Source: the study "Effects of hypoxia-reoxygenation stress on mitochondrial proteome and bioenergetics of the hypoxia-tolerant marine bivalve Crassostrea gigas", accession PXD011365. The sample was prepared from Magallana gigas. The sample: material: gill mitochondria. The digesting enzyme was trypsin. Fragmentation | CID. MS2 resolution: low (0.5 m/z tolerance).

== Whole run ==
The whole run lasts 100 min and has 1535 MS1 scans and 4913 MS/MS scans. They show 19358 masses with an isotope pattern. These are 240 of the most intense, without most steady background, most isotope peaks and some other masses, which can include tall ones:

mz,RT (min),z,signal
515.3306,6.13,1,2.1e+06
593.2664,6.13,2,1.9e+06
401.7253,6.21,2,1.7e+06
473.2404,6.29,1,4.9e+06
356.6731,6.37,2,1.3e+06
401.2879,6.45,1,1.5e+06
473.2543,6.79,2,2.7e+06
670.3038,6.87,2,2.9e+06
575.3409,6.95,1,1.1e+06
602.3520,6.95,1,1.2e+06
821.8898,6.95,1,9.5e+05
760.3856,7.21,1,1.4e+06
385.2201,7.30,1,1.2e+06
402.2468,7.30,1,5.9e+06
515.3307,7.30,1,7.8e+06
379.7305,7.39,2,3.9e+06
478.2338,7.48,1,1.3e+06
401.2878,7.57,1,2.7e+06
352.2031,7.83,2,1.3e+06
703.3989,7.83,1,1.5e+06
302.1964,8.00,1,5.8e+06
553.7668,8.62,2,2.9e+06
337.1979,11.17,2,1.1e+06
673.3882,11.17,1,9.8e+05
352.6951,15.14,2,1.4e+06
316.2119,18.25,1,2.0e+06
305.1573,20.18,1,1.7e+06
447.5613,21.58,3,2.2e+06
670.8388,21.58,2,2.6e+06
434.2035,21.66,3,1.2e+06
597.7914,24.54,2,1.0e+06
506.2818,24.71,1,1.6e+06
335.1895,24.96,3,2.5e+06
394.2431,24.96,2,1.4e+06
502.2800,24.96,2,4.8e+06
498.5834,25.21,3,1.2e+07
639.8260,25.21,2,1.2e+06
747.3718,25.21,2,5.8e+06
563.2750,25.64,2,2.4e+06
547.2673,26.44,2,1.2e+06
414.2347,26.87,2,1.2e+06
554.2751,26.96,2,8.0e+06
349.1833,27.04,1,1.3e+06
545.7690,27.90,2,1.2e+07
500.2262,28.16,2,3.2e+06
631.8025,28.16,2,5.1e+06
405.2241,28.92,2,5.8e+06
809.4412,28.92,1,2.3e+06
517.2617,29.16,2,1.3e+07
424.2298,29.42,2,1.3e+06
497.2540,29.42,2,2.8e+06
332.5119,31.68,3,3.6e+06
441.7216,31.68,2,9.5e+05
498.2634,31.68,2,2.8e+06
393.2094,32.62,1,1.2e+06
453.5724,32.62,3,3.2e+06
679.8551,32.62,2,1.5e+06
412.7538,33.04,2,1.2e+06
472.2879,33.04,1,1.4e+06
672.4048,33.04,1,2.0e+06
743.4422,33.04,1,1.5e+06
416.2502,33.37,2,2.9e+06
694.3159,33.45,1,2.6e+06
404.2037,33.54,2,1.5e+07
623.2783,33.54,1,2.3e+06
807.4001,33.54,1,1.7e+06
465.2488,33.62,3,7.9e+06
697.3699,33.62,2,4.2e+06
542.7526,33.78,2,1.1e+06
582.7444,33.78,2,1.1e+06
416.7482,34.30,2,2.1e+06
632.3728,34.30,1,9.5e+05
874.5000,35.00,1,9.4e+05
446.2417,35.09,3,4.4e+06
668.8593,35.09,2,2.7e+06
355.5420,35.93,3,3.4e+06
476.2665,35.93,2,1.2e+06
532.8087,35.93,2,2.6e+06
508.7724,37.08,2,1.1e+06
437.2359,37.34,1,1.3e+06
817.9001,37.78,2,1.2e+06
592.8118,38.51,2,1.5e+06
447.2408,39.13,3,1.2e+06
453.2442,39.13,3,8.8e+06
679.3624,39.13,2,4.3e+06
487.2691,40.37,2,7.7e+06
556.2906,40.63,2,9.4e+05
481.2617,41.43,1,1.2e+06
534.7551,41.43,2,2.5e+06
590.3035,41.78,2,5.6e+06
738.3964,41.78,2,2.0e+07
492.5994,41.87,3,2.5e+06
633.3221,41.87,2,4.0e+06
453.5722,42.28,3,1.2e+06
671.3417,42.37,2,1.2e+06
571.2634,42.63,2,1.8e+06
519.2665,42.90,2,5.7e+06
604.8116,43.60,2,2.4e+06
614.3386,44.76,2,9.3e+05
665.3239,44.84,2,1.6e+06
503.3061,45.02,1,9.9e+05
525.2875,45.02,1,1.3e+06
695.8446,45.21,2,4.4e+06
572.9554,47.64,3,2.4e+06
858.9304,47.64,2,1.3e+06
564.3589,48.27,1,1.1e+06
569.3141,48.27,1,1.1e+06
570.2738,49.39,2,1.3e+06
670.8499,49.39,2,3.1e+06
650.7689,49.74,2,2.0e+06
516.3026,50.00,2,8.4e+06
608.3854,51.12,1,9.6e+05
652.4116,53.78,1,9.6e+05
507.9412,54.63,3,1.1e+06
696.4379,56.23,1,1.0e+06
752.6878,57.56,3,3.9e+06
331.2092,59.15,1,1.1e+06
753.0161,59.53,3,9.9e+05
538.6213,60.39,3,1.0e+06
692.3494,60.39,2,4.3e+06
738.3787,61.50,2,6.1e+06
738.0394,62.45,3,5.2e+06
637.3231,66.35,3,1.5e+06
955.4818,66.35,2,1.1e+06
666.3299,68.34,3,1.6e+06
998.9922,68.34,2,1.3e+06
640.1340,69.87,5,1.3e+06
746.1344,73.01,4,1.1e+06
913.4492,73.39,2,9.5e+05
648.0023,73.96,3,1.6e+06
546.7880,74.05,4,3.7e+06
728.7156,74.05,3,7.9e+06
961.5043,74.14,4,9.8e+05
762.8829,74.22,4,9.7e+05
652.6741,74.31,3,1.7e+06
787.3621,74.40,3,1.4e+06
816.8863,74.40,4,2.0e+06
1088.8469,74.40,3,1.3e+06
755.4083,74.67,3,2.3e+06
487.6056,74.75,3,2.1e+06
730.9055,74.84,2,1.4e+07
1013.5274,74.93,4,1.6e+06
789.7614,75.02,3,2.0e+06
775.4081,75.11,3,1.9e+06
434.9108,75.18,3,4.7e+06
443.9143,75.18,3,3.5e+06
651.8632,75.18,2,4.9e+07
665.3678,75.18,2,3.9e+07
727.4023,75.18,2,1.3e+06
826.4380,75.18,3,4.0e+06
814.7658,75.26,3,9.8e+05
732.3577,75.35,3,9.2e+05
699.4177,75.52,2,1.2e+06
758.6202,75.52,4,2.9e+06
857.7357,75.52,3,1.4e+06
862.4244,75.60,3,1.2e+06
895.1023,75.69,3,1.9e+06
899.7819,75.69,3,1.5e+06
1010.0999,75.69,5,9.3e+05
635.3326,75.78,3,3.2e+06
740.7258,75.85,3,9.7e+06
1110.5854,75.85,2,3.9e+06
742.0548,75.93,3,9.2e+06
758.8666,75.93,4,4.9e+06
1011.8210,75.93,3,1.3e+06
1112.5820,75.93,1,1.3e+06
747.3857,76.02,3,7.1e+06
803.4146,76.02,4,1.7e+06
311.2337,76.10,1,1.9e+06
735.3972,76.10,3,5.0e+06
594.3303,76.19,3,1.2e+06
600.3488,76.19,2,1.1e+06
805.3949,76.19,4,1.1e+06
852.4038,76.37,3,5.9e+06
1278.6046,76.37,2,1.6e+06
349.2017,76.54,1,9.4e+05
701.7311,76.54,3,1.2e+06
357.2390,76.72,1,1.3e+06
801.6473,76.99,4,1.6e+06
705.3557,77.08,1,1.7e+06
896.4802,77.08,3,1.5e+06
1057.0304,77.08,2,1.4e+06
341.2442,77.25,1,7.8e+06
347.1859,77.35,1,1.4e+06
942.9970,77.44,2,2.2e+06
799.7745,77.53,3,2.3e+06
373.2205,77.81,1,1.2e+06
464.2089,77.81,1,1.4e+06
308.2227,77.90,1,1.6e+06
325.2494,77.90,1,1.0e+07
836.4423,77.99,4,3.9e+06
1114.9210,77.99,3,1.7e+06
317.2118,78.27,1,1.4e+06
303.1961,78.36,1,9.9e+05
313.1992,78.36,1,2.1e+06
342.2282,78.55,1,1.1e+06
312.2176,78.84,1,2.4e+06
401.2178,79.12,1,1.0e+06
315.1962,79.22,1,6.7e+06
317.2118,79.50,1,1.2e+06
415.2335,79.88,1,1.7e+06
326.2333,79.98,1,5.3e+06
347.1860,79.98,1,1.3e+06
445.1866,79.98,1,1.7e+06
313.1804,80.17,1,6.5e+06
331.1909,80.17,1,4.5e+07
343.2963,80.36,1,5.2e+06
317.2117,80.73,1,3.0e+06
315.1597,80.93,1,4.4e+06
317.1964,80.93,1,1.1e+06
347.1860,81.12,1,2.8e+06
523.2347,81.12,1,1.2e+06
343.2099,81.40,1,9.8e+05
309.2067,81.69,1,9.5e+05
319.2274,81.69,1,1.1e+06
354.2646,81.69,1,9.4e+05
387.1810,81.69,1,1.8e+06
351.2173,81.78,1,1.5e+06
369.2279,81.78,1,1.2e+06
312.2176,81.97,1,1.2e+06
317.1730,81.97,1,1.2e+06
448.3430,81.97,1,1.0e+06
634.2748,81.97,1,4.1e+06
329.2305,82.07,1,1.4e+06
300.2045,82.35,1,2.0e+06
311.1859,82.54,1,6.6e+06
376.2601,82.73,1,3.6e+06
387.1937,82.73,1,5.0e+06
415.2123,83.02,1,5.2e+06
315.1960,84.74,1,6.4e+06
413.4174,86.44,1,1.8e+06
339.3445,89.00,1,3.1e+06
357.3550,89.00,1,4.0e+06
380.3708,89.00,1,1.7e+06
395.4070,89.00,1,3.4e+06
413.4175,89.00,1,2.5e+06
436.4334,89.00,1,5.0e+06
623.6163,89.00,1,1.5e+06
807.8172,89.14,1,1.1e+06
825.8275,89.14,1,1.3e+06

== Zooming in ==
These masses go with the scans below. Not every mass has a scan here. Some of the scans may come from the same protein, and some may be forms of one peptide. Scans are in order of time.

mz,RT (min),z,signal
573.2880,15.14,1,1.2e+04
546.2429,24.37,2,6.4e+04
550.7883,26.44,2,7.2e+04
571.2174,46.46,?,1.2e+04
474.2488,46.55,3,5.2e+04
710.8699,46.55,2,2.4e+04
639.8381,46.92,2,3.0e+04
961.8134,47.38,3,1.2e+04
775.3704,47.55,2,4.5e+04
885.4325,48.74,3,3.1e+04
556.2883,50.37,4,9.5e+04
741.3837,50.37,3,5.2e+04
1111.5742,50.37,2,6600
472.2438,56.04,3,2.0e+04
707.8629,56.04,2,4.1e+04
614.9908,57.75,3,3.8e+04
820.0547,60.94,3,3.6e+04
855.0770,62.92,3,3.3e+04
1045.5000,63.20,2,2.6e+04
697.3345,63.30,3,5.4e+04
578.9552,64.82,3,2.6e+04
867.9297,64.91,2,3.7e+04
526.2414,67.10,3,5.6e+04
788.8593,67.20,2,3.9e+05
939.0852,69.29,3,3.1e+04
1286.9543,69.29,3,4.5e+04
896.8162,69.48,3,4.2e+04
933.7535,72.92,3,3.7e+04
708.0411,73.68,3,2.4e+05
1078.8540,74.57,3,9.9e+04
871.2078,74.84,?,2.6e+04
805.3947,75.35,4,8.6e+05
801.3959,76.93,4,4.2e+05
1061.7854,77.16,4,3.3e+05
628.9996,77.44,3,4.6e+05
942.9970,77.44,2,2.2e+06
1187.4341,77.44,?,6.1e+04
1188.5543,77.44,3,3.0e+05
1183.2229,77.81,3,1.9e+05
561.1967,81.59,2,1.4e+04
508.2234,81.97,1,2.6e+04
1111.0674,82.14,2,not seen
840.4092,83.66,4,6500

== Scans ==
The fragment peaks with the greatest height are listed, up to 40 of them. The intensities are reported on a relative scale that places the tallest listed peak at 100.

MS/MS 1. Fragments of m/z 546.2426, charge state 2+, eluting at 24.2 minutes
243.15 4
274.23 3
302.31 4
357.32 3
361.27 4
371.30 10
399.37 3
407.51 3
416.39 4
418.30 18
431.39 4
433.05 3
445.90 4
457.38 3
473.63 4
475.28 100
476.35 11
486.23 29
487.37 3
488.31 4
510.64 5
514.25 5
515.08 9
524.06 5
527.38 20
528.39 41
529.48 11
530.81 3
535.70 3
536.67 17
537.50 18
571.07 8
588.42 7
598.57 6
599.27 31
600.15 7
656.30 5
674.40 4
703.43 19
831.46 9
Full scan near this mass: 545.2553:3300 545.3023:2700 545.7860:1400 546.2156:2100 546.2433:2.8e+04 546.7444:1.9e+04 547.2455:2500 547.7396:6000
Shortlist:
* EMQDLGGGER (98%)
Peak assignments: b2-18 at 243.15, b3-18 at 371.30, y8^2 at 416.39, y4 at 418.30, y5-18 at 457.38, y5 at 475.28, y5 iso1 at 476.35, b4-18 at 486.23, prec-18^2 at 537.50, y6 at 588.42, b5-18 at 599.27, b5-18 iso1 at 600.15, b6-18 at 656.30, b6 at 674.40, y7 at 703.43, y8 at 831.46

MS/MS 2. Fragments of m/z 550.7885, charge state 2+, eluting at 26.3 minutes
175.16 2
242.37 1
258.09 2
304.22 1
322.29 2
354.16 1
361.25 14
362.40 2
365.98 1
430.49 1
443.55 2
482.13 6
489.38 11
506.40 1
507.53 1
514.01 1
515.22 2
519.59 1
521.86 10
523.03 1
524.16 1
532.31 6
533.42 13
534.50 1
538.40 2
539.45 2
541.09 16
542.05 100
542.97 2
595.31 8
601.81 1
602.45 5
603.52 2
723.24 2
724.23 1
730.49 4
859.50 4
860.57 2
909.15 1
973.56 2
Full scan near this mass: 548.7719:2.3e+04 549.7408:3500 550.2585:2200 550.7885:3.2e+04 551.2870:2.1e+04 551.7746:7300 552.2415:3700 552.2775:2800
Shortlist:
* QLEQLQGER (98%)
Peak assignments: y1 at 175.16, y2 at 304.22, y3 at 361.25, y3 iso1 at 362.40, y4 at 489.38, prec-18^2 at 542.05, b5-17 at 595.31, y5 at 602.45, y5 iso1 at 603.52, y6 at 730.49, y7 at 859.50, y7 iso1 at 860.57

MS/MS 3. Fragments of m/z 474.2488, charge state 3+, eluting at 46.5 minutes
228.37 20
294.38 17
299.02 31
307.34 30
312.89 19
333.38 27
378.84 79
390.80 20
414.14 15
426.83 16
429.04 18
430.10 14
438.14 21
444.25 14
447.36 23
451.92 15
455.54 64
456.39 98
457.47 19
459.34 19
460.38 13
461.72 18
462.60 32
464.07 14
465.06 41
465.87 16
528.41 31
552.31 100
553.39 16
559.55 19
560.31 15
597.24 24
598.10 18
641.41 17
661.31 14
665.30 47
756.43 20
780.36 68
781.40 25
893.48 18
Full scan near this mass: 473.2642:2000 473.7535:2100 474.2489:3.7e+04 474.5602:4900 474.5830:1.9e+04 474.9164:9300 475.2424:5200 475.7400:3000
Shortlist:
* VKDGQIDIEEFK (99%)
Peak assignments: b2 at 228.37, y2 at 294.38, y5^2 at 333.38, b7^2 at 378.84, y6^2 at 390.80, y7^2 at 447.36, b5 at 528.41, y4 at 552.31, y4 iso1 at 553.39, y10^2 at 597.24, b6 at 641.41, y11^2 at 661.31, y5 at 665.30, b7 at 756.43, y6 at 780.36, y6 iso1 at 781.40, y7 at 893.48

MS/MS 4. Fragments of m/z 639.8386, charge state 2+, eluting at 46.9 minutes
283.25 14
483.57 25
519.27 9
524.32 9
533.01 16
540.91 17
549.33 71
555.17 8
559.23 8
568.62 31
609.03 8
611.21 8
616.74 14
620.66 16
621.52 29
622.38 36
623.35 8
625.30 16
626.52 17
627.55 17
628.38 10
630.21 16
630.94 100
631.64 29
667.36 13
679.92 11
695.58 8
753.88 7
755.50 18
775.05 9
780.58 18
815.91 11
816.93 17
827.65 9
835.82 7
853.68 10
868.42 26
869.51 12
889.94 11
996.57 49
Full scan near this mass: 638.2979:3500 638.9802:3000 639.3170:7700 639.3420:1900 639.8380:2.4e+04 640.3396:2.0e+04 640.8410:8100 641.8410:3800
Shortlist: no peptide assigned

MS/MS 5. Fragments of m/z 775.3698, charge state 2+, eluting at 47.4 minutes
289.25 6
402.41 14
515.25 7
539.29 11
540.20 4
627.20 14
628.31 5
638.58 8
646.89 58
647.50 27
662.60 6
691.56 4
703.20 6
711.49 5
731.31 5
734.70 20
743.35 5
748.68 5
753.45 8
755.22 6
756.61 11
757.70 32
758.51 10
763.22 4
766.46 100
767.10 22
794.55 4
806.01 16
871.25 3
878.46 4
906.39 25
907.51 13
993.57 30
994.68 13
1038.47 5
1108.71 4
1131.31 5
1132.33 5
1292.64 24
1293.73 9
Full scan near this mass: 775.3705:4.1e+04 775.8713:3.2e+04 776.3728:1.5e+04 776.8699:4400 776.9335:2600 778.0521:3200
Shortlist:
* QEPSDSPM[+15.9949]FIINR (99%)
Peak assignments: y2 at 289.25, y3 at 402.41, y4 at 515.25, b5-18 at 539.29, b6-17 at 627.20, b6-17 iso1 at 628.31, y11^2 at 646.89, y5 at 662.60, y12^2 at 711.49, prec-18^2 at 766.46, b8-17 at 871.25, y7 at 906.39, y7 iso1 at 907.51, y8 at 993.57, y8 iso1 at 994.68, y9 at 1108.71, y11 at 1292.64, y11 iso1 at 1293.73

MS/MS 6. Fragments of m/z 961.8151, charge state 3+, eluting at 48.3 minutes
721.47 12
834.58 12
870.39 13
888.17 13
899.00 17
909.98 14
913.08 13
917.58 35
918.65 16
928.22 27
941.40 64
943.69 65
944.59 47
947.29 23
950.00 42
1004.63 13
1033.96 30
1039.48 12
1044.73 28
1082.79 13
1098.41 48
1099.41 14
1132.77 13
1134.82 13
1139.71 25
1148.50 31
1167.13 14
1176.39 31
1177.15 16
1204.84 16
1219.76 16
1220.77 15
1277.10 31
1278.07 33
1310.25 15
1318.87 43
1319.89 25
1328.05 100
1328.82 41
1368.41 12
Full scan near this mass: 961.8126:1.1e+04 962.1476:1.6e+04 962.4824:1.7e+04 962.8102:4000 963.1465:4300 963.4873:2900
Shortlist:
* TKTDSGVEFTTTGSHSDKGIISGSLETK (90%)
Peak assignments: y7 at 721.47, y8 at 834.58, y10 at 1004.63, y20^2 at 1033.96, y21^2 at 1098.41, y11 at 1132.77, y23^2 at 1176.39, y24^2 at 1219.76, y25^2 at 1277.10, b26^2 at 1318.87, y26^2 at 1328.05

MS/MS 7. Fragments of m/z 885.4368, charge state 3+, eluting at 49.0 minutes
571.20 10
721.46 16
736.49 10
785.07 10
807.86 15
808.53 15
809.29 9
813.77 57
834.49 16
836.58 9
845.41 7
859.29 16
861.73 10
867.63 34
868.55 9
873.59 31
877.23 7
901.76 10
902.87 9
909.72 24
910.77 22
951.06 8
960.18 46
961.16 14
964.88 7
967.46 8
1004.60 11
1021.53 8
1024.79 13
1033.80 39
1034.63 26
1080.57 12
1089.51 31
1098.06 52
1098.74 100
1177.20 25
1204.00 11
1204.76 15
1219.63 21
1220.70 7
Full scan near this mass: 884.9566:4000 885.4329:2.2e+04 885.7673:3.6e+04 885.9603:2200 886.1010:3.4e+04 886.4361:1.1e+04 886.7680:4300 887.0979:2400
Relative to scan 6, this peptide measures about 229.13 Da lighter. Shared peaks include that scan's y7, y8, y10, y20^2, y21^2 and y24^2. Shifted by that mass, divided by the ion's charge: scan 6's b26^2 to 1204.00 (b24^2 here).
Shortlist:
* TDSGVEFTTTGSHSDKGIISGSLETK (90%)
Peak assignments: b6-18 at 571.20, y7 at 721.46, y14^2 or b7 at 736.49, y16^2 at 808.53, y24^3 at 813.77, y8 at 834.49, b17-18^2 at 845.41, y17^2 at 859.29, y18^2 at 909.72, y19-18^2 at 951.06, y19^2 at 960.18, b19^2 at 967.46, y10 at 1004.60, b10-18 at 1021.53, y20^2 at 1033.80, y21^2 at 1098.06, b24^2 at 1204.00, y24^2 at 1219.63

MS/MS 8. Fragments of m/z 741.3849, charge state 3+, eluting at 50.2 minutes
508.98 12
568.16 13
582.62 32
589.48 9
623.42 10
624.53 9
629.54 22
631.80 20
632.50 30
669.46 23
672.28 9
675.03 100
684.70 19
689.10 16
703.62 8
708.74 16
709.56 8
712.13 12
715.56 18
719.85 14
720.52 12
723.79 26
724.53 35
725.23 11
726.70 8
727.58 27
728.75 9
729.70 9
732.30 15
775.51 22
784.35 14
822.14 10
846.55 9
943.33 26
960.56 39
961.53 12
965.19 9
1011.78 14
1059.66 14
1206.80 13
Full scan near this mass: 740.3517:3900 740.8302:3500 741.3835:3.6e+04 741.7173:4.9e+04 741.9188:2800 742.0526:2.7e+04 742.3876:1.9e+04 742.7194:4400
Shortlist:
* VTHNEAVQHFVNAGETVTLR (90%)
Peak assignments: b9^2 at 508.98, b10^2 at 582.62, y5 at 589.48, b11^2 at 631.80, y12^2 at 672.28, y18^3 at 675.03, b12^2 at 689.10, y19^3 at 708.74, b13-18^2 at 715.56, b13^2 at 724.53, y7 at 775.51, y8 at 846.55, y17^2 at 943.33, y9 at 960.56, y9 iso1 at 961.53, y18^2 at 1011.78, y10 at 1059.66, y11 at 1206.80

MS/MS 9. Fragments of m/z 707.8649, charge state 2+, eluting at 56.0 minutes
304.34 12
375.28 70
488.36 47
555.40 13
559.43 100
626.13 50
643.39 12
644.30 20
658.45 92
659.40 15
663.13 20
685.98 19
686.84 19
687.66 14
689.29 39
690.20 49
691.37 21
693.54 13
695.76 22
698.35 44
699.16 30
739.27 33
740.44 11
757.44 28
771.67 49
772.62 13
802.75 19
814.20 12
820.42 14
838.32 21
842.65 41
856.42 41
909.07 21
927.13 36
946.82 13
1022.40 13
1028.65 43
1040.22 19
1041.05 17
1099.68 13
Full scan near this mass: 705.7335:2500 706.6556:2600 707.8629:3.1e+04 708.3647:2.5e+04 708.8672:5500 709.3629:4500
Shortlist:
* EGEAGEAIVAIAER (99%)
Peak assignments: y2 at 304.34, y3 at 375.28, y4 at 488.36, b6-18 at 555.40, y5 at 559.43, y13^2 at 643.39, b7 at 644.30, y6 at 658.45, y6 iso1 at 659.40, b8 at 757.44, y7 at 771.67, y7 iso1 at 772.62, y8 at 842.65, b9 at 856.42, y10 at 1028.65, y11 at 1099.68

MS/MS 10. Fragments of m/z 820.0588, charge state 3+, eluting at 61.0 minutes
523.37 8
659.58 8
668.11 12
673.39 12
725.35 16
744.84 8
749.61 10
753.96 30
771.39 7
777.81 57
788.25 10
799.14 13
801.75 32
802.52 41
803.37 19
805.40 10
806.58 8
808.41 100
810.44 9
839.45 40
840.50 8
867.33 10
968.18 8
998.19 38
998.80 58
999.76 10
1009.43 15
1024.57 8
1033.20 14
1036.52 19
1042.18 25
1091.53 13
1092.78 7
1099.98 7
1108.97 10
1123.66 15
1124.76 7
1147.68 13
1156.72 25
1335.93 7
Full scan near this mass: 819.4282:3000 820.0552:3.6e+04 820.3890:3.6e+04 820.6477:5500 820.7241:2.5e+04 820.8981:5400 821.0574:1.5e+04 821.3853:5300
Shortlist:
* EIWETRYEEVNGINSDFTQK (99%)
Peak assignments: y4 at 523.37, y6 at 725.35, b12-18^2 at 744.84, b12^2 at 753.96, b13^2 at 810.44, y7 at 839.45, y7 iso1 at 840.50, b14^2 at 867.33, y9 at 1009.43, b17-18^2 at 1033.20, b17^2 at 1042.18, b18^2 at 1092.78, y18^2 at 1108.97, y10 at 1123.66, y10 iso1 at 1124.76, b19-18^2 at 1147.68, b19^2 at 1156.72

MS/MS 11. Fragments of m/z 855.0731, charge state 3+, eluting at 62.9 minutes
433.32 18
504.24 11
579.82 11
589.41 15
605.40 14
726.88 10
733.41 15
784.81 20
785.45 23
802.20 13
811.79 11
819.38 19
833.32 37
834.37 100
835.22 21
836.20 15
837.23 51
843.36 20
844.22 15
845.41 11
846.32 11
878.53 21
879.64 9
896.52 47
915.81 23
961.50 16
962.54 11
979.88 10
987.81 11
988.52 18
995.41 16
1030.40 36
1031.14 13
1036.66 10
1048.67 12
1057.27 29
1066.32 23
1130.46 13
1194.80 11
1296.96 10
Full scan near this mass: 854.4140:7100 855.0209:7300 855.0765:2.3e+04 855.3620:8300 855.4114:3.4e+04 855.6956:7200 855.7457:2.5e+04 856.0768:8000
Shortlist:
* IPFGGYVVQGSNGEYVYQTAEER (90%)
Peak assignments: y3 at 433.32, y4 at 504.24, y9^2 at 579.82, y5 at 605.40, y6 at 733.41, b15^2 at 784.81, y14^2 at 802.20, b8 at 833.32, b16^2 at 834.37, y7-18 at 878.53, y7-18 iso1 at 879.64, y7 at 896.52, y16^2 or b17^2 at 915.81, b9 at 961.50, b9 iso1 at 962.54, b18^2 at 979.88, y8 at 995.41, b19^2 at 1030.40, b20-18^2 at 1057.27, b20^2 or y19-18^2 at 1066.32, b21^2 at 1130.46

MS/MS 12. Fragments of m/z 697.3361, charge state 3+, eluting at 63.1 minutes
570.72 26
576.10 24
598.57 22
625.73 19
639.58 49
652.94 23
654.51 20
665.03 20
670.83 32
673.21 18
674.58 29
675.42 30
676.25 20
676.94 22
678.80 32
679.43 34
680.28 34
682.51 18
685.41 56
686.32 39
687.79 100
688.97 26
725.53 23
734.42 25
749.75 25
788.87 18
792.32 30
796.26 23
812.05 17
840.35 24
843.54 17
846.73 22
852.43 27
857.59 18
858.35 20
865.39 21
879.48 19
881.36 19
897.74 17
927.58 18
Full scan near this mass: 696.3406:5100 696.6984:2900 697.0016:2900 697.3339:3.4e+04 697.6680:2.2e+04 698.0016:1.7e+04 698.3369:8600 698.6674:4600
Shortlist:
* IFDATMATVNVSDAYQSTR (90%)
Peak assignments: y5 at 654.51, y12^2 at 670.83, b6 at 679.43, y6 at 725.53, y7 at 840.35, y16^2 at 858.35, y8 at 927.58

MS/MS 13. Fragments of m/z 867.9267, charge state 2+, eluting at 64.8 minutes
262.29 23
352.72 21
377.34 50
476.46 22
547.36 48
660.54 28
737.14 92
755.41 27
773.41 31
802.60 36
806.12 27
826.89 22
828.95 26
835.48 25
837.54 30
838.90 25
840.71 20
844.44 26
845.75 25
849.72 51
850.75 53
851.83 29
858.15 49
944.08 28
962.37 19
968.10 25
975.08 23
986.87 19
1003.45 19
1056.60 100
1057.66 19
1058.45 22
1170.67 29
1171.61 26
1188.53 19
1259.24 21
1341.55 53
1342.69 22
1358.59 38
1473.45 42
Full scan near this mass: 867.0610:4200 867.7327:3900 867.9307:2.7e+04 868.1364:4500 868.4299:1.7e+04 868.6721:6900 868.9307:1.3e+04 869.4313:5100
Shortlist:
* YVMGNNPADLLAVDSR (99%)
Peak assignments: y2 at 262.29, y3 at 377.34, y4 at 476.46, y5 at 547.36, y6 at 660.54, y14^2 at 737.14, y7-18 at 755.41, y7 at 773.41, b9 at 962.37, y10 at 1056.60, y10 iso1 at 1057.66, b10-17 at 1058.45, y11 at 1170.67, b11 at 1188.53, y13 at 1341.55, y13 iso1 at 1342.69, b13 at 1358.59

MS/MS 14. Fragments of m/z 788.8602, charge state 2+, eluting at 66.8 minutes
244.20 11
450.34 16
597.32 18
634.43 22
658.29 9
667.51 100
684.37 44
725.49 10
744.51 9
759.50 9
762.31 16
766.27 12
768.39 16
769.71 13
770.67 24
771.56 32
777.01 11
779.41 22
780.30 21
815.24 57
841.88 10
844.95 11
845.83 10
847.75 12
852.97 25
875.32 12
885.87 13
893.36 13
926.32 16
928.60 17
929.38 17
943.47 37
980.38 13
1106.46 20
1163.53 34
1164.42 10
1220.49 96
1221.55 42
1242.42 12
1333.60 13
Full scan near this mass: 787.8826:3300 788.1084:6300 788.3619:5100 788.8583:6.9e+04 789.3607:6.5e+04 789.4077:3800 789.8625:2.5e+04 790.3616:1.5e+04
Shortlist:
* GWLGGYQMSFDTSK (99%)
Peak assignments: b2 at 244.20, y4 at 450.34, y5 at 597.32, b6 at 634.43, y12-18^2 at 658.29, y12^2 at 667.51, y6 at 684.37, b7 at 762.31, y7 at 815.24, b8-18 at 875.32, b8 at 893.36, y8-17 at 926.32, y8 at 943.47, b9 at 980.38, y9 at 1106.46, y10 at 1163.53, y10 iso1 at 1164.42, y11 at 1220.49, y11 iso1 at 1221.55, b11 at 1242.42, y12 at 1333.60

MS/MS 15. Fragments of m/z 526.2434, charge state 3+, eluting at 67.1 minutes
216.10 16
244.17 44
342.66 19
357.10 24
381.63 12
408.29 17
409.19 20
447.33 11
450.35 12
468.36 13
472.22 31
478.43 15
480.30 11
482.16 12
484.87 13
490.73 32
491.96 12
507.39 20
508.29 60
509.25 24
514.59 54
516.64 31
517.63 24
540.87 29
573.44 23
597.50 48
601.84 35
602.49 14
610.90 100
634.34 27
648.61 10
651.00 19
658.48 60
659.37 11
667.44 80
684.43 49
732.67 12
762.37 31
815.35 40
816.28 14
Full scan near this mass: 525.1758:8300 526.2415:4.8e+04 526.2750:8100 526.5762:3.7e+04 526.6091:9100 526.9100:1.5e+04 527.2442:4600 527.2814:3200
The same neutral mass as scan 14, at another charge and at about the same time. Recurring here: scan 14's b2, b6, b7, y4, y5, y6, y7 and y12^2.
Shortlist:
* GWLGGYQMSFDTSK (99%)
Peak assignments: a2 or y2-18 at 216.10, b2 at 244.17, y6^2 at 342.66, b3 at 357.10, b7^2 at 381.63, y7^2 at 408.29, b8^2 at 447.33, y4 at 450.35, y8^2 at 472.22, b9^2 at 490.73, y10-18^2 at 573.44, y5 at 597.50, y11^2 at 610.90, b6 at 634.34, y12^2 at 667.44, y6 at 684.43, b7 at 762.37, y7 at 815.35, y7 iso1 at 816.28

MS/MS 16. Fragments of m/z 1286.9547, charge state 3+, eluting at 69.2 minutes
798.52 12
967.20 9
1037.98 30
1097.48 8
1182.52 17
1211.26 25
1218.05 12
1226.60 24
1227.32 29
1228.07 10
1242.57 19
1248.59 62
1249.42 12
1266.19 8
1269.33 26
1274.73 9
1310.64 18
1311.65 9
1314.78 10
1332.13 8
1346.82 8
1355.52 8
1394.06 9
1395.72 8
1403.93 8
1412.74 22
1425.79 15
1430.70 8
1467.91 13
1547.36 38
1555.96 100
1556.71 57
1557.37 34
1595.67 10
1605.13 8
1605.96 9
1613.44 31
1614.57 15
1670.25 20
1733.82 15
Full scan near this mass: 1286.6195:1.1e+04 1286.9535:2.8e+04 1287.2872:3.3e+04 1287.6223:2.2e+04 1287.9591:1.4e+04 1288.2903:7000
Shortlist:
* DLSGFIDGTENAADEESRQNIAVDKETGGSYVITQK as its M+1 isotope (55%)
* DLSGFIDGTEN[+0.9840]AADEESRQNIAVDKETGGSYVITQK (25%)
* DLSGFIDGTENAADEESRQN[+0.9840]IAVDKETGGSYVITQK (5%)
Peak assignments (top candidate): y15^2 at 798.52, y18-18^2 at 967.20, y29^3 at 1037.98, y20^2 at 1097.48, y11 at 1182.52, y22^2 at 1226.60, y35^3 at 1248.59, b24^2 at 1274.73, y12 at 1310.64, y12 iso1 at 1311.65, y25^2 at 1355.52, b26-18^2 at 1394.06, y13 at 1425.79, y29^2 at 1555.96, y15 at 1595.67, y30-17^2 at 1605.13, y30^2 at 1613.44, y31^2 at 1670.25

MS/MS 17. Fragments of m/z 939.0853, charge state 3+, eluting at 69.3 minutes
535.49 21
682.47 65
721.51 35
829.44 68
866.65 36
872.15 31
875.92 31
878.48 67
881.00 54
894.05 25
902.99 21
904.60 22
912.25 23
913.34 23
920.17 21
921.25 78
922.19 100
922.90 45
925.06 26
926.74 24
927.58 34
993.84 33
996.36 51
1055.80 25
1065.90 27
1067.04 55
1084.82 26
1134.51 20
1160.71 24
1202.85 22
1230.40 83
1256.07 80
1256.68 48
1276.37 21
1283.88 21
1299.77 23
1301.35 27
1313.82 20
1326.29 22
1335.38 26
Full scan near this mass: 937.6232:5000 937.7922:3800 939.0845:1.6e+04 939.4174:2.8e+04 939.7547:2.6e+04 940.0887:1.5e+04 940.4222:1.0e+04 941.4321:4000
Shortlist:
* M[+15.9949]VEYEEAQAYAEENSLLFM[+15.9949]ETSAK (90%)
Peak assignments: y5 at 535.49, y6 at 682.47, y7 at 829.44, b15-18^2 at 872.15, b15^2 at 881.00, b17^2 at 993.84, b8 at 996.36, y9 at 1055.80, b10 at 1230.40, b21^2 at 1256.07, y11 at 1256.68, b22^2 at 1299.77, b11 at 1301.35, b23-18^2 or y23-17^2 at 1326.29, b23^2 at 1335.38

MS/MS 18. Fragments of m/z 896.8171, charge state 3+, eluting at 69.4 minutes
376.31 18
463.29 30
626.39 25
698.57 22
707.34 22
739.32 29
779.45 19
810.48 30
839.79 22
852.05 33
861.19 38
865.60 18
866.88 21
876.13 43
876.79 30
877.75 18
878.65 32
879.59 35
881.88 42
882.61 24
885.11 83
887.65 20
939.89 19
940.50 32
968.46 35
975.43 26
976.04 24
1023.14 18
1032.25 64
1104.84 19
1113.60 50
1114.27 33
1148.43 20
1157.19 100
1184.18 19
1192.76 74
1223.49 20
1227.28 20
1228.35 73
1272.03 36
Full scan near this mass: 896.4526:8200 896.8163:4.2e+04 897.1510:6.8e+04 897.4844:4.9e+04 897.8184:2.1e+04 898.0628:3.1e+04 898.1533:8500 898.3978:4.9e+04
Shortlist:
* KLVQTPVQVYGLSGSYASALYSAASK (90%)
Peak assignments: y4 at 376.31, y5 at 463.29, y6 at 626.39, b13-18^2 at 698.57, b13^2 at 707.34, y7 at 739.32, b15^2 at 779.45, y8 at 810.48, b16-18^2 at 852.05, b16^2 at 861.19, b17-18^2 at 887.65, b18^2 at 939.89, y10 at 968.46, b19^2 at 975.43, b20-18^2 at 1023.14, b20^2 at 1032.25, b21-18^2 at 1104.84, b21^2 at 1113.60, b22^2 at 1157.19, b23^2 at 1192.76, b24^2 at 1228.35, b25^2 at 1272.03

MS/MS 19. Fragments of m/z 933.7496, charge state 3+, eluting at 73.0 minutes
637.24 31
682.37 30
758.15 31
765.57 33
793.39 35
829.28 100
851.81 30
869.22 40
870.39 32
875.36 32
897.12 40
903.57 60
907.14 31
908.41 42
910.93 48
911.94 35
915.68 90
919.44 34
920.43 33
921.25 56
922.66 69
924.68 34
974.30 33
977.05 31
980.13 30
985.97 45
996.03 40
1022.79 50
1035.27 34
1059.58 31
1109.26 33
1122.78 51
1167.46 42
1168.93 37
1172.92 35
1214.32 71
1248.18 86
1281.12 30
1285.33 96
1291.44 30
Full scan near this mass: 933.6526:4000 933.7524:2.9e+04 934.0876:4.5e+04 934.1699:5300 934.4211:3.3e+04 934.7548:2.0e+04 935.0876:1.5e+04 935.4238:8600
Relative to scan 17, the neutral mass is about 16.01 Da lighter. Shared peaks include that scan's y6 and y7. Moved by the same mass, divided by the ion's charge: scan 17's b8 to 980.13, b10 to 1214.32, b17^2 to 985.97, b21^2 to 1248.18, b22^2 to 1291.44.
Shortlist:
* MVEYEEAQAYAEENSLLFM[+15.9949]ETSAK (90%)
Peak assignments: y6 at 682.37, y13^2 at 758.15, y14^2 at 793.39, y7 at 829.28, y15^2 at 875.36, y17^2 at 974.30, b8 at 980.13, b17^2 at 985.97, b18^2 at 1059.58, b10 at 1214.32, b21^2 at 1248.18, b11 or y22^2 at 1285.33, b22^2 at 1291.44

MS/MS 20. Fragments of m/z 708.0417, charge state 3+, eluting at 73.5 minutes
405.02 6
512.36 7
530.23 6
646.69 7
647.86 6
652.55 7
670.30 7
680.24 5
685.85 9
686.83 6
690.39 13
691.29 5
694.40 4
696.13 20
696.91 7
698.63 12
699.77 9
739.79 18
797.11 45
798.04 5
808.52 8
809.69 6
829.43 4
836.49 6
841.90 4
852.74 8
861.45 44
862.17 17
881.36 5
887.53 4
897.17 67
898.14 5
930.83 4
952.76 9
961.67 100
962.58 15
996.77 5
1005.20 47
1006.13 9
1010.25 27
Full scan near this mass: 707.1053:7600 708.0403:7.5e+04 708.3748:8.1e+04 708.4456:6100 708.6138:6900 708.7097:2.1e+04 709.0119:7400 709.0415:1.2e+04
Shortlist:
* LSEAEDADEQLLGHLVLAAK (90%)
Peak assignments: b5 at 530.23, y14^2 at 739.79, y15^2 at 797.11, y8 at 808.52, y16-18^2 or b16-17^2 at 852.74, y17^2 at 897.17, y18-18^2 or b18^2 at 952.76, y18^2 at 961.67, y19^2 at 1005.20

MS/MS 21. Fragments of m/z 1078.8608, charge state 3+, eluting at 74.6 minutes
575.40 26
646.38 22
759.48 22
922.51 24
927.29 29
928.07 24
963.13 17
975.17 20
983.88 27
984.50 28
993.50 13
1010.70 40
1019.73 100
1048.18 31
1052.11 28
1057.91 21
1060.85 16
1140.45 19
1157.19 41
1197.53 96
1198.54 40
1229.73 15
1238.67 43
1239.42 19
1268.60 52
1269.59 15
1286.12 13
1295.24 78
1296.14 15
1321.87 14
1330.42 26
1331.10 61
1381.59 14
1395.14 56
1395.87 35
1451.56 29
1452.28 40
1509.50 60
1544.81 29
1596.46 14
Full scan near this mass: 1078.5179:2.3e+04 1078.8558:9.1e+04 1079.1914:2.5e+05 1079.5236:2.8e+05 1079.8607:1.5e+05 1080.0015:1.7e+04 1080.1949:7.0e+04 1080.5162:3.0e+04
Shortlist:
* VLTEAGTKEDEYM[+15.9949]IGEAIAGM[+15.9949]AYLAELDAK (99%)
Peak assignments: y5 at 575.40, y6 at 646.38, y7 at 759.48, y8 at 922.51, b17^2 at 927.29, b18-18^2 at 975.17, b18^2 at 983.88, y9 at 993.50, b19-18^2 at 1010.70, b19^2 at 1019.73, b20^2 at 1048.18, y10 at 1140.45, b22^2 at 1157.19, y11 at 1197.53, y11 iso1 at 1198.54, b23-18^2 at 1229.73, b23^2 at 1238.67, y12 at 1268.60, y12 iso1 at 1269.59, b24-18^2 at 1286.12, b24^2 at 1295.24, b25-18^2 at 1321.87, b25^2 at 1331.10, y13 at 1381.59, b26^2 at 1395.14, b27^2 at 1451.56, b28^2 at 1509.50, b29^2 at 1544.81

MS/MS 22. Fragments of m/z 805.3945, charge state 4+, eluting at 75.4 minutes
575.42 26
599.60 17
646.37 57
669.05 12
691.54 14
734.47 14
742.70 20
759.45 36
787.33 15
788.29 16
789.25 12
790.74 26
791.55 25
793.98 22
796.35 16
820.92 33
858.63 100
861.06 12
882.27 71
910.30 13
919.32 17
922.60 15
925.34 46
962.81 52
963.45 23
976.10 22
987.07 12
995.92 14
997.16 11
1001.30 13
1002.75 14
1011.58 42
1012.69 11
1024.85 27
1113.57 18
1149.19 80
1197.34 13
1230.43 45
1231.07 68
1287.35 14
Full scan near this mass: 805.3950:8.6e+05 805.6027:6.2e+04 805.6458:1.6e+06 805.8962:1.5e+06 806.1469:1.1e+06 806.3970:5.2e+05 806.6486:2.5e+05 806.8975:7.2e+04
Against scan 21, the neutral mass is about 16.01 Da lighter. The peaks in common include scan 21's y5, y6, y7 and y8. Moved by the same mass, divided by the ion's charge: that scan's b17^2 to 919.32, b18^2 to 976.10, b19^2 to 1011.58, b22^2 to 1149.19, b23^2 to 1230.43.
Shortlist:
* VLTEAGTKEDEYMIGEAIAGM[+15.9949]AYLAELDAK (90%)
Peak assignments: y5 at 575.42, y11^2 at 599.60, y6 at 646.37, b12^2 at 669.05, y13^2 at 691.54, b13^2 at 734.47, y7 at 759.45, b17^2 at 919.32, y8 at 922.60, b18^2 at 976.10, b19^2 at 1011.58, b21^2 at 1113.57, b22^2 at 1149.19, b23^2 at 1230.43, b24^2 at 1287.35

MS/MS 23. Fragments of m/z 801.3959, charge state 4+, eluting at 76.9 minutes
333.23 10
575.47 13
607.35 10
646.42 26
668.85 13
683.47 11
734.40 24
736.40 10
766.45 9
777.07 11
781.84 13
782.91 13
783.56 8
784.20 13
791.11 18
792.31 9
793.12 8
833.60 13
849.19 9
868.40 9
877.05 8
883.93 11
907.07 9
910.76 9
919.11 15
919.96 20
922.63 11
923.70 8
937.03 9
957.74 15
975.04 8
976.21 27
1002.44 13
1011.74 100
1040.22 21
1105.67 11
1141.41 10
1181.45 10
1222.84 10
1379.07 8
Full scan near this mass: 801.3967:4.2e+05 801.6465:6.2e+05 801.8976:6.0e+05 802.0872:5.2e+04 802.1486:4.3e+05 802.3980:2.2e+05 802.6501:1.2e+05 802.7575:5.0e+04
Relative to scan 22, the neutral mass is about 15.99 Da lighter. The peaks in common include scan 22's b12^2, b13^2, b18^2, b19^2, y5, y6 and y8. Shifted by that mass, divided by the ion's charge: that scan's b21^2 to 1105.67, b22^2 to 1141.41, b23^2 to 1222.84, y13^2 to 683.47.
Shortlist:
* VLTEAGTKEDEYMIGEAIAGMAYLAELDAK (99%)
Peak assignments: y3 at 333.23, y5 at 575.47, y6 at 646.42, b12^2 at 668.85, y13^2 at 683.47, b13^2 at 734.40, b14^2 at 791.11, y17^2 at 868.40, b16^2 at 883.93, b17-18^2 at 910.76, y8 at 922.63, y8 iso1 at 923.70, b18^2 at 976.21, b19^2 at 1011.74, b20^2 at 1040.22, b21^2 at 1105.67, b22^2 at 1141.41, y11 at 1181.45, b23^2 at 1222.84, b26^2 at 1379.07

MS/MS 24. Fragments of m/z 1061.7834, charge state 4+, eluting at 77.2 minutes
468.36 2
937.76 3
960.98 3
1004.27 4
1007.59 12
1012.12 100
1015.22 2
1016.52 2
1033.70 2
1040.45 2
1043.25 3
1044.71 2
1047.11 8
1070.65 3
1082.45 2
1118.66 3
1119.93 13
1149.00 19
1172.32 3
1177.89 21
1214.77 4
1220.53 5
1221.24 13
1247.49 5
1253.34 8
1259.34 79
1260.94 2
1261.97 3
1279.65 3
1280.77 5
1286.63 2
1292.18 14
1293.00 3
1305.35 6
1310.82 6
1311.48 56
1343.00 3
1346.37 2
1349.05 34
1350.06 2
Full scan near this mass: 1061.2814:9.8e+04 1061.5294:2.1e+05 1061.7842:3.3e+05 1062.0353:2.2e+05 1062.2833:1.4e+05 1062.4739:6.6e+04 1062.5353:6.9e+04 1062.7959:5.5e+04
Shortlist:
* VVIGVDESSFAEEAFNFYAENFLKEDDVIILVHTPER as its M+2 isotope (75%)
* VVIGVDESSFAEEAFNFYAEN[+0.9840]FLKEDDVIILVHTPER as its M+1 isotope (5%)
Peak assignments (top candidate): b5 at 468.36, y24^3 at 960.98, y26^3 at 1047.11, y27^3 at 1070.65, y19^2 or y28^3 at 1119.93, y29^3 at 1149.00, y30^3 at 1177.89, y32-18^3 or y32-17^3 at 1253.34, y32^3 at 1259.34, y33^3 at 1292.18, y35^3 at 1349.05

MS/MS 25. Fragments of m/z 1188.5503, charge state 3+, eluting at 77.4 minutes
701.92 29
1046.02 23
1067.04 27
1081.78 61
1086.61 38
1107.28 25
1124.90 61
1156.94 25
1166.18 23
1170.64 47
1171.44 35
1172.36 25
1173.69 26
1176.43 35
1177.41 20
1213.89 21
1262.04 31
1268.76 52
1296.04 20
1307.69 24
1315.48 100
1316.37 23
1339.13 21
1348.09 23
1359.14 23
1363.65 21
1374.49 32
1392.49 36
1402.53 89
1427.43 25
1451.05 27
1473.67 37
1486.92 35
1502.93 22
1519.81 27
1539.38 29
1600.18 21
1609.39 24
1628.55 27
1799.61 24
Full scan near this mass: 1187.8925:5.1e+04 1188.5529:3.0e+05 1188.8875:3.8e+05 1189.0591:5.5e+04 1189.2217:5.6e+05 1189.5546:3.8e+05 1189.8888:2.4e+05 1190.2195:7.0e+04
Shortlist:
* QSMPFGSLSSEAGLFFIGYAASPMNFEFM[+15.9949]LDR (65%)
* QSMPFGSLSSEAGLFFIGYAASPM[+15.9949]NFEFMLDR (25%)
Peak assignments (top candidate): y11^2 at 701.92, b20^2 at 1046.02, b21^2 at 1081.78, y18^2 at 1086.61, b22^2 at 1124.90, b23^2 at 1173.69, b25^2 at 1296.04, y10 at 1315.48, y10 iso1 at 1316.37, b14-18 at 1374.49, b14 at 1392.49, y11 at 1402.53, y12 at 1473.67, y27^2 at 1486.92, y29-18^2 at 1600.18, y29^2 at 1609.39, b17 at 1799.61

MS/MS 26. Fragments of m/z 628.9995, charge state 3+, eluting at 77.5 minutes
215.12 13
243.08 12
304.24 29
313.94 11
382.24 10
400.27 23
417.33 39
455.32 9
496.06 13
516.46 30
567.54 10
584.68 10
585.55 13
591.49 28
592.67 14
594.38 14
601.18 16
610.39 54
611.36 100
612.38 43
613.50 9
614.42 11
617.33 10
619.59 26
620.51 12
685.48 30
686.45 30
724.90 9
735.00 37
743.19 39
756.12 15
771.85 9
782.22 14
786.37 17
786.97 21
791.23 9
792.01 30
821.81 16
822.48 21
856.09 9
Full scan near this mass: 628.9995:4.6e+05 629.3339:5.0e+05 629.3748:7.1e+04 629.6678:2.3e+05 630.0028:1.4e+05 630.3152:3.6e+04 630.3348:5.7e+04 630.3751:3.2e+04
Shortlist:
* [+42.0106]-AEASLELEELEIVLER (99%)
Peak assignments: a2 at 215.12, b2 at 243.08, y2 at 304.24, y3-17 at 400.27, y3 at 417.33, y4 at 516.46, b12^2 at 685.48, y11^2 at 686.45, b13^2 at 735.00, y12^2 at 743.19, y13^2 at 786.37, b15^2 at 856.09

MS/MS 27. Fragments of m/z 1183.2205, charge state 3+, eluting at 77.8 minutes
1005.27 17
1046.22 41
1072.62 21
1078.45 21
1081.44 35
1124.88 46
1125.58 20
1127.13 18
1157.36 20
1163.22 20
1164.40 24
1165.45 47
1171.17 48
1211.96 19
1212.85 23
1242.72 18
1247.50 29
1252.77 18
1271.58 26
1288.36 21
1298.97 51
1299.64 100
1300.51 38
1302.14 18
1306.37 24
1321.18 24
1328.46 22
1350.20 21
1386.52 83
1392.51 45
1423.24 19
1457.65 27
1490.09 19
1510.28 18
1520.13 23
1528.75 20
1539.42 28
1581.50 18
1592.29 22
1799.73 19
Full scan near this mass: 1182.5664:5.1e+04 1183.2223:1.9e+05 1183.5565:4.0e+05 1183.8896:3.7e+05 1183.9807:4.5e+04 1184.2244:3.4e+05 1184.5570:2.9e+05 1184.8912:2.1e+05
Shortlist:
* QSMPFGSLSSEAGLFFIGYAASPMNFEFMLDR (90%)
Peak assignments: y17^2 or b10-17 at 1005.27, b20^2 at 1046.22, b21-18^2 at 1072.62, y18^2 at 1078.45, b21^2 at 1081.44, b22^2 at 1124.88, y10 at 1299.64, y10 iso1 at 1300.51, y11 at 1386.52, b14 at 1392.51, y12 at 1457.65, y13 at 1528.75, y29-18^2 at 1592.29, b17 at 1799.73

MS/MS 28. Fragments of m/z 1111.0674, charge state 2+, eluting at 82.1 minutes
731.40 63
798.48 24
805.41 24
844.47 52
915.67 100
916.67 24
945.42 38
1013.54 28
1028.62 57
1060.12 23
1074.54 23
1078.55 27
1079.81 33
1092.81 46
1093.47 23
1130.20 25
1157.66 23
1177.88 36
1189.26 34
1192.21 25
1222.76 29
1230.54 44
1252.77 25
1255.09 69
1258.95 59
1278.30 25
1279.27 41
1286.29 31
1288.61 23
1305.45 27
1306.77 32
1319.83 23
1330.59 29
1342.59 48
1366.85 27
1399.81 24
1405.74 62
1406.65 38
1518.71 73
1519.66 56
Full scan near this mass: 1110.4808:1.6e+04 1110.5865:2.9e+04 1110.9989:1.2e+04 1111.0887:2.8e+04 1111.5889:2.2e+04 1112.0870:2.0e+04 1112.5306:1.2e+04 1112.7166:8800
Shortlist:
* WN[+0.9840]TSNVLFTEIAIEDQLVK (35%)
* WNTSNVLFTEIAIEDQLVK as its M+1 isotope (25%)
* WNTSN[+0.9840]VLFTEIAIEDQLVK (25%)
Peak assignments (top candidate): y6 at 731.40, b7-18 at 798.48, y7 at 844.47, y8 at 915.67, y8 iso1 at 916.67, b8-18 at 945.42, y9 at 1028.62, y10 at 1157.66, y11 at 1258.95, b11-18 at 1288.61, b11 at 1306.77, y12 at 1405.74, y12 iso1 at 1406.65, y13 at 1518.71, y13 iso1 at 1519.66

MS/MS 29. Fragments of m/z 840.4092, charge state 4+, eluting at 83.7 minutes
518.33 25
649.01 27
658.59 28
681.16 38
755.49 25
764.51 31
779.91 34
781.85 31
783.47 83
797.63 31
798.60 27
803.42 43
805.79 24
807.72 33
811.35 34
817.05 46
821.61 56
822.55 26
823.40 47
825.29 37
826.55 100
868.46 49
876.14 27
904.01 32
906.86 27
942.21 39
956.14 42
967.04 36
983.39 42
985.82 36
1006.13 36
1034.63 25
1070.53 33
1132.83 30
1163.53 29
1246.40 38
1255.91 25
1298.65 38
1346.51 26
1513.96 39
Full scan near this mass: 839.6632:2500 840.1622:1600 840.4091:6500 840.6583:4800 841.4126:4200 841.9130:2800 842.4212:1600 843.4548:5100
Shortlist:
* MDMAISALFDGDLSKAEDVFYGLGFMMALAK as its M+1 isotope (75%)
Peak assignments: y21^3 at 755.49, y14^2 at 781.85, y7 at 811.35, y8 at 868.46, y25^3 at 904.01, b18^2 at 956.14, y25-18^2 or y25-17^2 at 1346.51, b28^2 at 1513.96

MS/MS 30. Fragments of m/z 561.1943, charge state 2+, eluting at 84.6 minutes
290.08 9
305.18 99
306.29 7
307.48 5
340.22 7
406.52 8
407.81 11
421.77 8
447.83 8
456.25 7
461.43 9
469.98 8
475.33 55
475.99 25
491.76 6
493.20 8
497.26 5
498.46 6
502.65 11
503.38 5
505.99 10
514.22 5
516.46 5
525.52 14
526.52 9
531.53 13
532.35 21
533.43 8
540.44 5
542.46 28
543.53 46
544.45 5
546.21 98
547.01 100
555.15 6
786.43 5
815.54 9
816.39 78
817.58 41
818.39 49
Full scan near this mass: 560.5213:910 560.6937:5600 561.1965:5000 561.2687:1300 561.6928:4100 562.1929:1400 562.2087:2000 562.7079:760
Shortlist: no reliable match

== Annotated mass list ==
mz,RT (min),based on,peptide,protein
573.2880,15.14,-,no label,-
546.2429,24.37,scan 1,EMQDLGGGER,"DSG1 of Homo sapiens, a contaminant"
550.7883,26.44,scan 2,QLEQLQGER,-
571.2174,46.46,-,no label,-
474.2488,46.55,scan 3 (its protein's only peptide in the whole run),VKDGQIDIEEFK,Plastin-2 (A0A8W8NS22) (rests on one peptide)
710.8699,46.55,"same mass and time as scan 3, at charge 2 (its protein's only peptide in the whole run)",VKDGQIDIEEFK,Plastin-2 (A0A8W8NS22) (rests on one peptide)
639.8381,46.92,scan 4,no label,-
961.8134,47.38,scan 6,TKTDSGVEFTTTGSHSDKGIISGSLETK,Voltage-dependent anion-selective channel protein 2 (K1QXY2)
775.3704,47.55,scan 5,QEPSDSPM[+15.9949]FIINR,"DSG1 of Homo sapiens, a contaminant"
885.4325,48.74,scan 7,TDSGVEFTTTGSHSDKGIISGSLETK,Voltage-dependent anion-selective channel protein 2 (K1QXY2)
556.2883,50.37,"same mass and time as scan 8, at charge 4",VTHNEAVQHFVNAGETVTLR,Synaptojanin-2-binding protein (A0A8W8HTQ7)
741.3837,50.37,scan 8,VTHNEAVQHFVNAGETVTLR,Synaptojanin-2-binding protein (A0A8W8HTQ7)
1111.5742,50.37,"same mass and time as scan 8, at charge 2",VTHNEAVQHFVNAGETVTLR,Synaptojanin-2-binding protein (A0A8W8HTQ7)
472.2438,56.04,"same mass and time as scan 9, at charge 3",EGEAGEAIVAIAER,UspA domain-containing protein (A0A8W8MRT0)
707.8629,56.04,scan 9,EGEAGEAIVAIAER,UspA domain-containing protein (A0A8W8MRT0)
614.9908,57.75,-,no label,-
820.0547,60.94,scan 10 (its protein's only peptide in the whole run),EIWETRYEEVNGINSDFTQK,Uncharacterized protein (A0A8W8KR02) (rests on one peptide)
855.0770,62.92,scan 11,IPFGGYVVQGSNGEYVYQTAEER,"4-hydroxy-2-oxoglutarate aldolase, mitochondrial (A0A8W8J396)"
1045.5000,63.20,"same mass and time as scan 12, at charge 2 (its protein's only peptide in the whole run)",IFDATMATVNVSDAYQSTR,Mechanosensory protein 2 (K1Q525) (rests on one peptide)
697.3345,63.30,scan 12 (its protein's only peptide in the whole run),IFDATMATVNVSDAYQSTR,Mechanosensory protein 2 (K1Q525) (rests on one peptide)
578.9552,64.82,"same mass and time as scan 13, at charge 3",YVMGNNPADLLAVDSR,"DSG1 of Homo sapiens, a contaminant"
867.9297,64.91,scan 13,YVMGNNPADLLAVDSR,"DSG1 of Homo sapiens, a contaminant"
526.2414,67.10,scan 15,GWLGGYQMSFDTSK,Voltage-dependent anion-selective channel protein 2 (K1QXY2)
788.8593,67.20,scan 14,GWLGGYQMSFDTSK,Voltage-dependent anion-selective channel protein 2 (K1QXY2)
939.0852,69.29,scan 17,M[+15.9949]VEYEEAQAYAEENSLLFM[+15.9949]ETSAK,small monomeric GTPase (K1R1Q8)
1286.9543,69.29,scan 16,DLSGFIDGTENAADEESRQNIAVDKETGGSYVITQK as its M+1 isotope (modification uncertain),Uncharacterized protein yfeX (K1RBF6)
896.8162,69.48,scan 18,KLVQTPVQVYGLSGSYASALYSAASK,Oligomycin sensitivity conferral protein (A0A8W8J504)
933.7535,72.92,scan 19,MVEYEEAQAYAEENSLLFM[+15.9949]ETSAK,small monomeric GTPase (K1R1Q8)
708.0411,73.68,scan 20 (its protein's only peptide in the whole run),LSEAEDADEQLLGHLVLAAK,HIT domain-containing protein (A0A8W8NRD0) (rests on one peptide)
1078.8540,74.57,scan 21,VLTEAGTKEDEYM[+15.9949]IGEAIAGM[+15.9949]AYLAELDAK,Uncharacterized protein (A0A8W8M9W7)
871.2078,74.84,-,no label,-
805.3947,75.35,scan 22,VLTEAGTKEDEYMIGEAIAGM[+15.9949]AYLAELDAK,Uncharacterized protein (A0A8W8M9W7)
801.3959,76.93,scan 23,VLTEAGTKEDEYMIGEAIAGMAYLAELDAK,Uncharacterized protein (A0A8W8M9W7)
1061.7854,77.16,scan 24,VVIGVDESSFAEEAFNFYAENFLKEDDVIILVHTPER as its M+2 isotope (uncertain),UspA domain-containing protein (A0A8W8MRT0)
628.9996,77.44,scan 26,[+42.0106]-AEASLELEELEIVLER,Synaptojanin-2-binding protein (A0A8W8HTQ7)
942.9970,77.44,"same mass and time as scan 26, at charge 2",[+42.0106]-AEASLELEELEIVLER,Synaptojanin-2-binding protein (A0A8W8HTQ7)
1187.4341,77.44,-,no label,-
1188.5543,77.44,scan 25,QSMPFGSLSSEAGLFFIGYAASPMNFEFM[+15.9949]LDR (site uncertain),Uncharacterized protein yfeX (K1RBF6)
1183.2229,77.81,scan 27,QSMPFGSLSSEAGLFFIGYAASPMNFEFMLDR,Uncharacterized protein yfeX (K1RBF6)
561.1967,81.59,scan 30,no label,-
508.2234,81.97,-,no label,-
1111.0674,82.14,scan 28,WN[+0.9840]TSNVLFTEIAIEDQLVK (modification uncertain),Voltage-dependent anion-selective channel protein 2 (K1QXY2)
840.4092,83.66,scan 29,MDMAISALFDGDLSKAEDVFYGLGFMMALAK as its M+1 isotope (uncertain),"Uncharacterized protein (A0A8W8M9W7), if the peptide is right"

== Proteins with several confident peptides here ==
- Scans 1, 5 and 13: 3 peptides of Desmoglein-1 (DSG1, Q02413, Homo sapiens), a common contaminant. These scans cover residues 201-213, 423-438 and 641-650 of its 1049 residues.
- Scans 6, 7, 14, 15 and 28: 4 peptides of Voltage-dependent anion-selective channel protein 2 (CGI_10008722, K1QXY2, Magallana gigas). These scans cover residues 68-95, 109-127 and 182-195 of its 316 residues.
- Scans 8 and 26: 2 peptides of Synaptojanin-2-binding protein (A0A8W8HTQ7, Magallana gigas). These scans cover residues 2-17 and 75-94 of its 165 residues.
- Scans 9 and 24: 2 peptides of UspA domain-containing protein (A0A8W8MRT0, Magallana gigas). These scans cover residues 8-44 and 91-104 of its 145 residues.
- Scans 16, 25 and 27: 2 peptides of Uncharacterized protein yfeX (CGI_10018053, K1RBF6, Magallana gigas). These scans cover residues 160-195 and 286-317 of its 354 residues.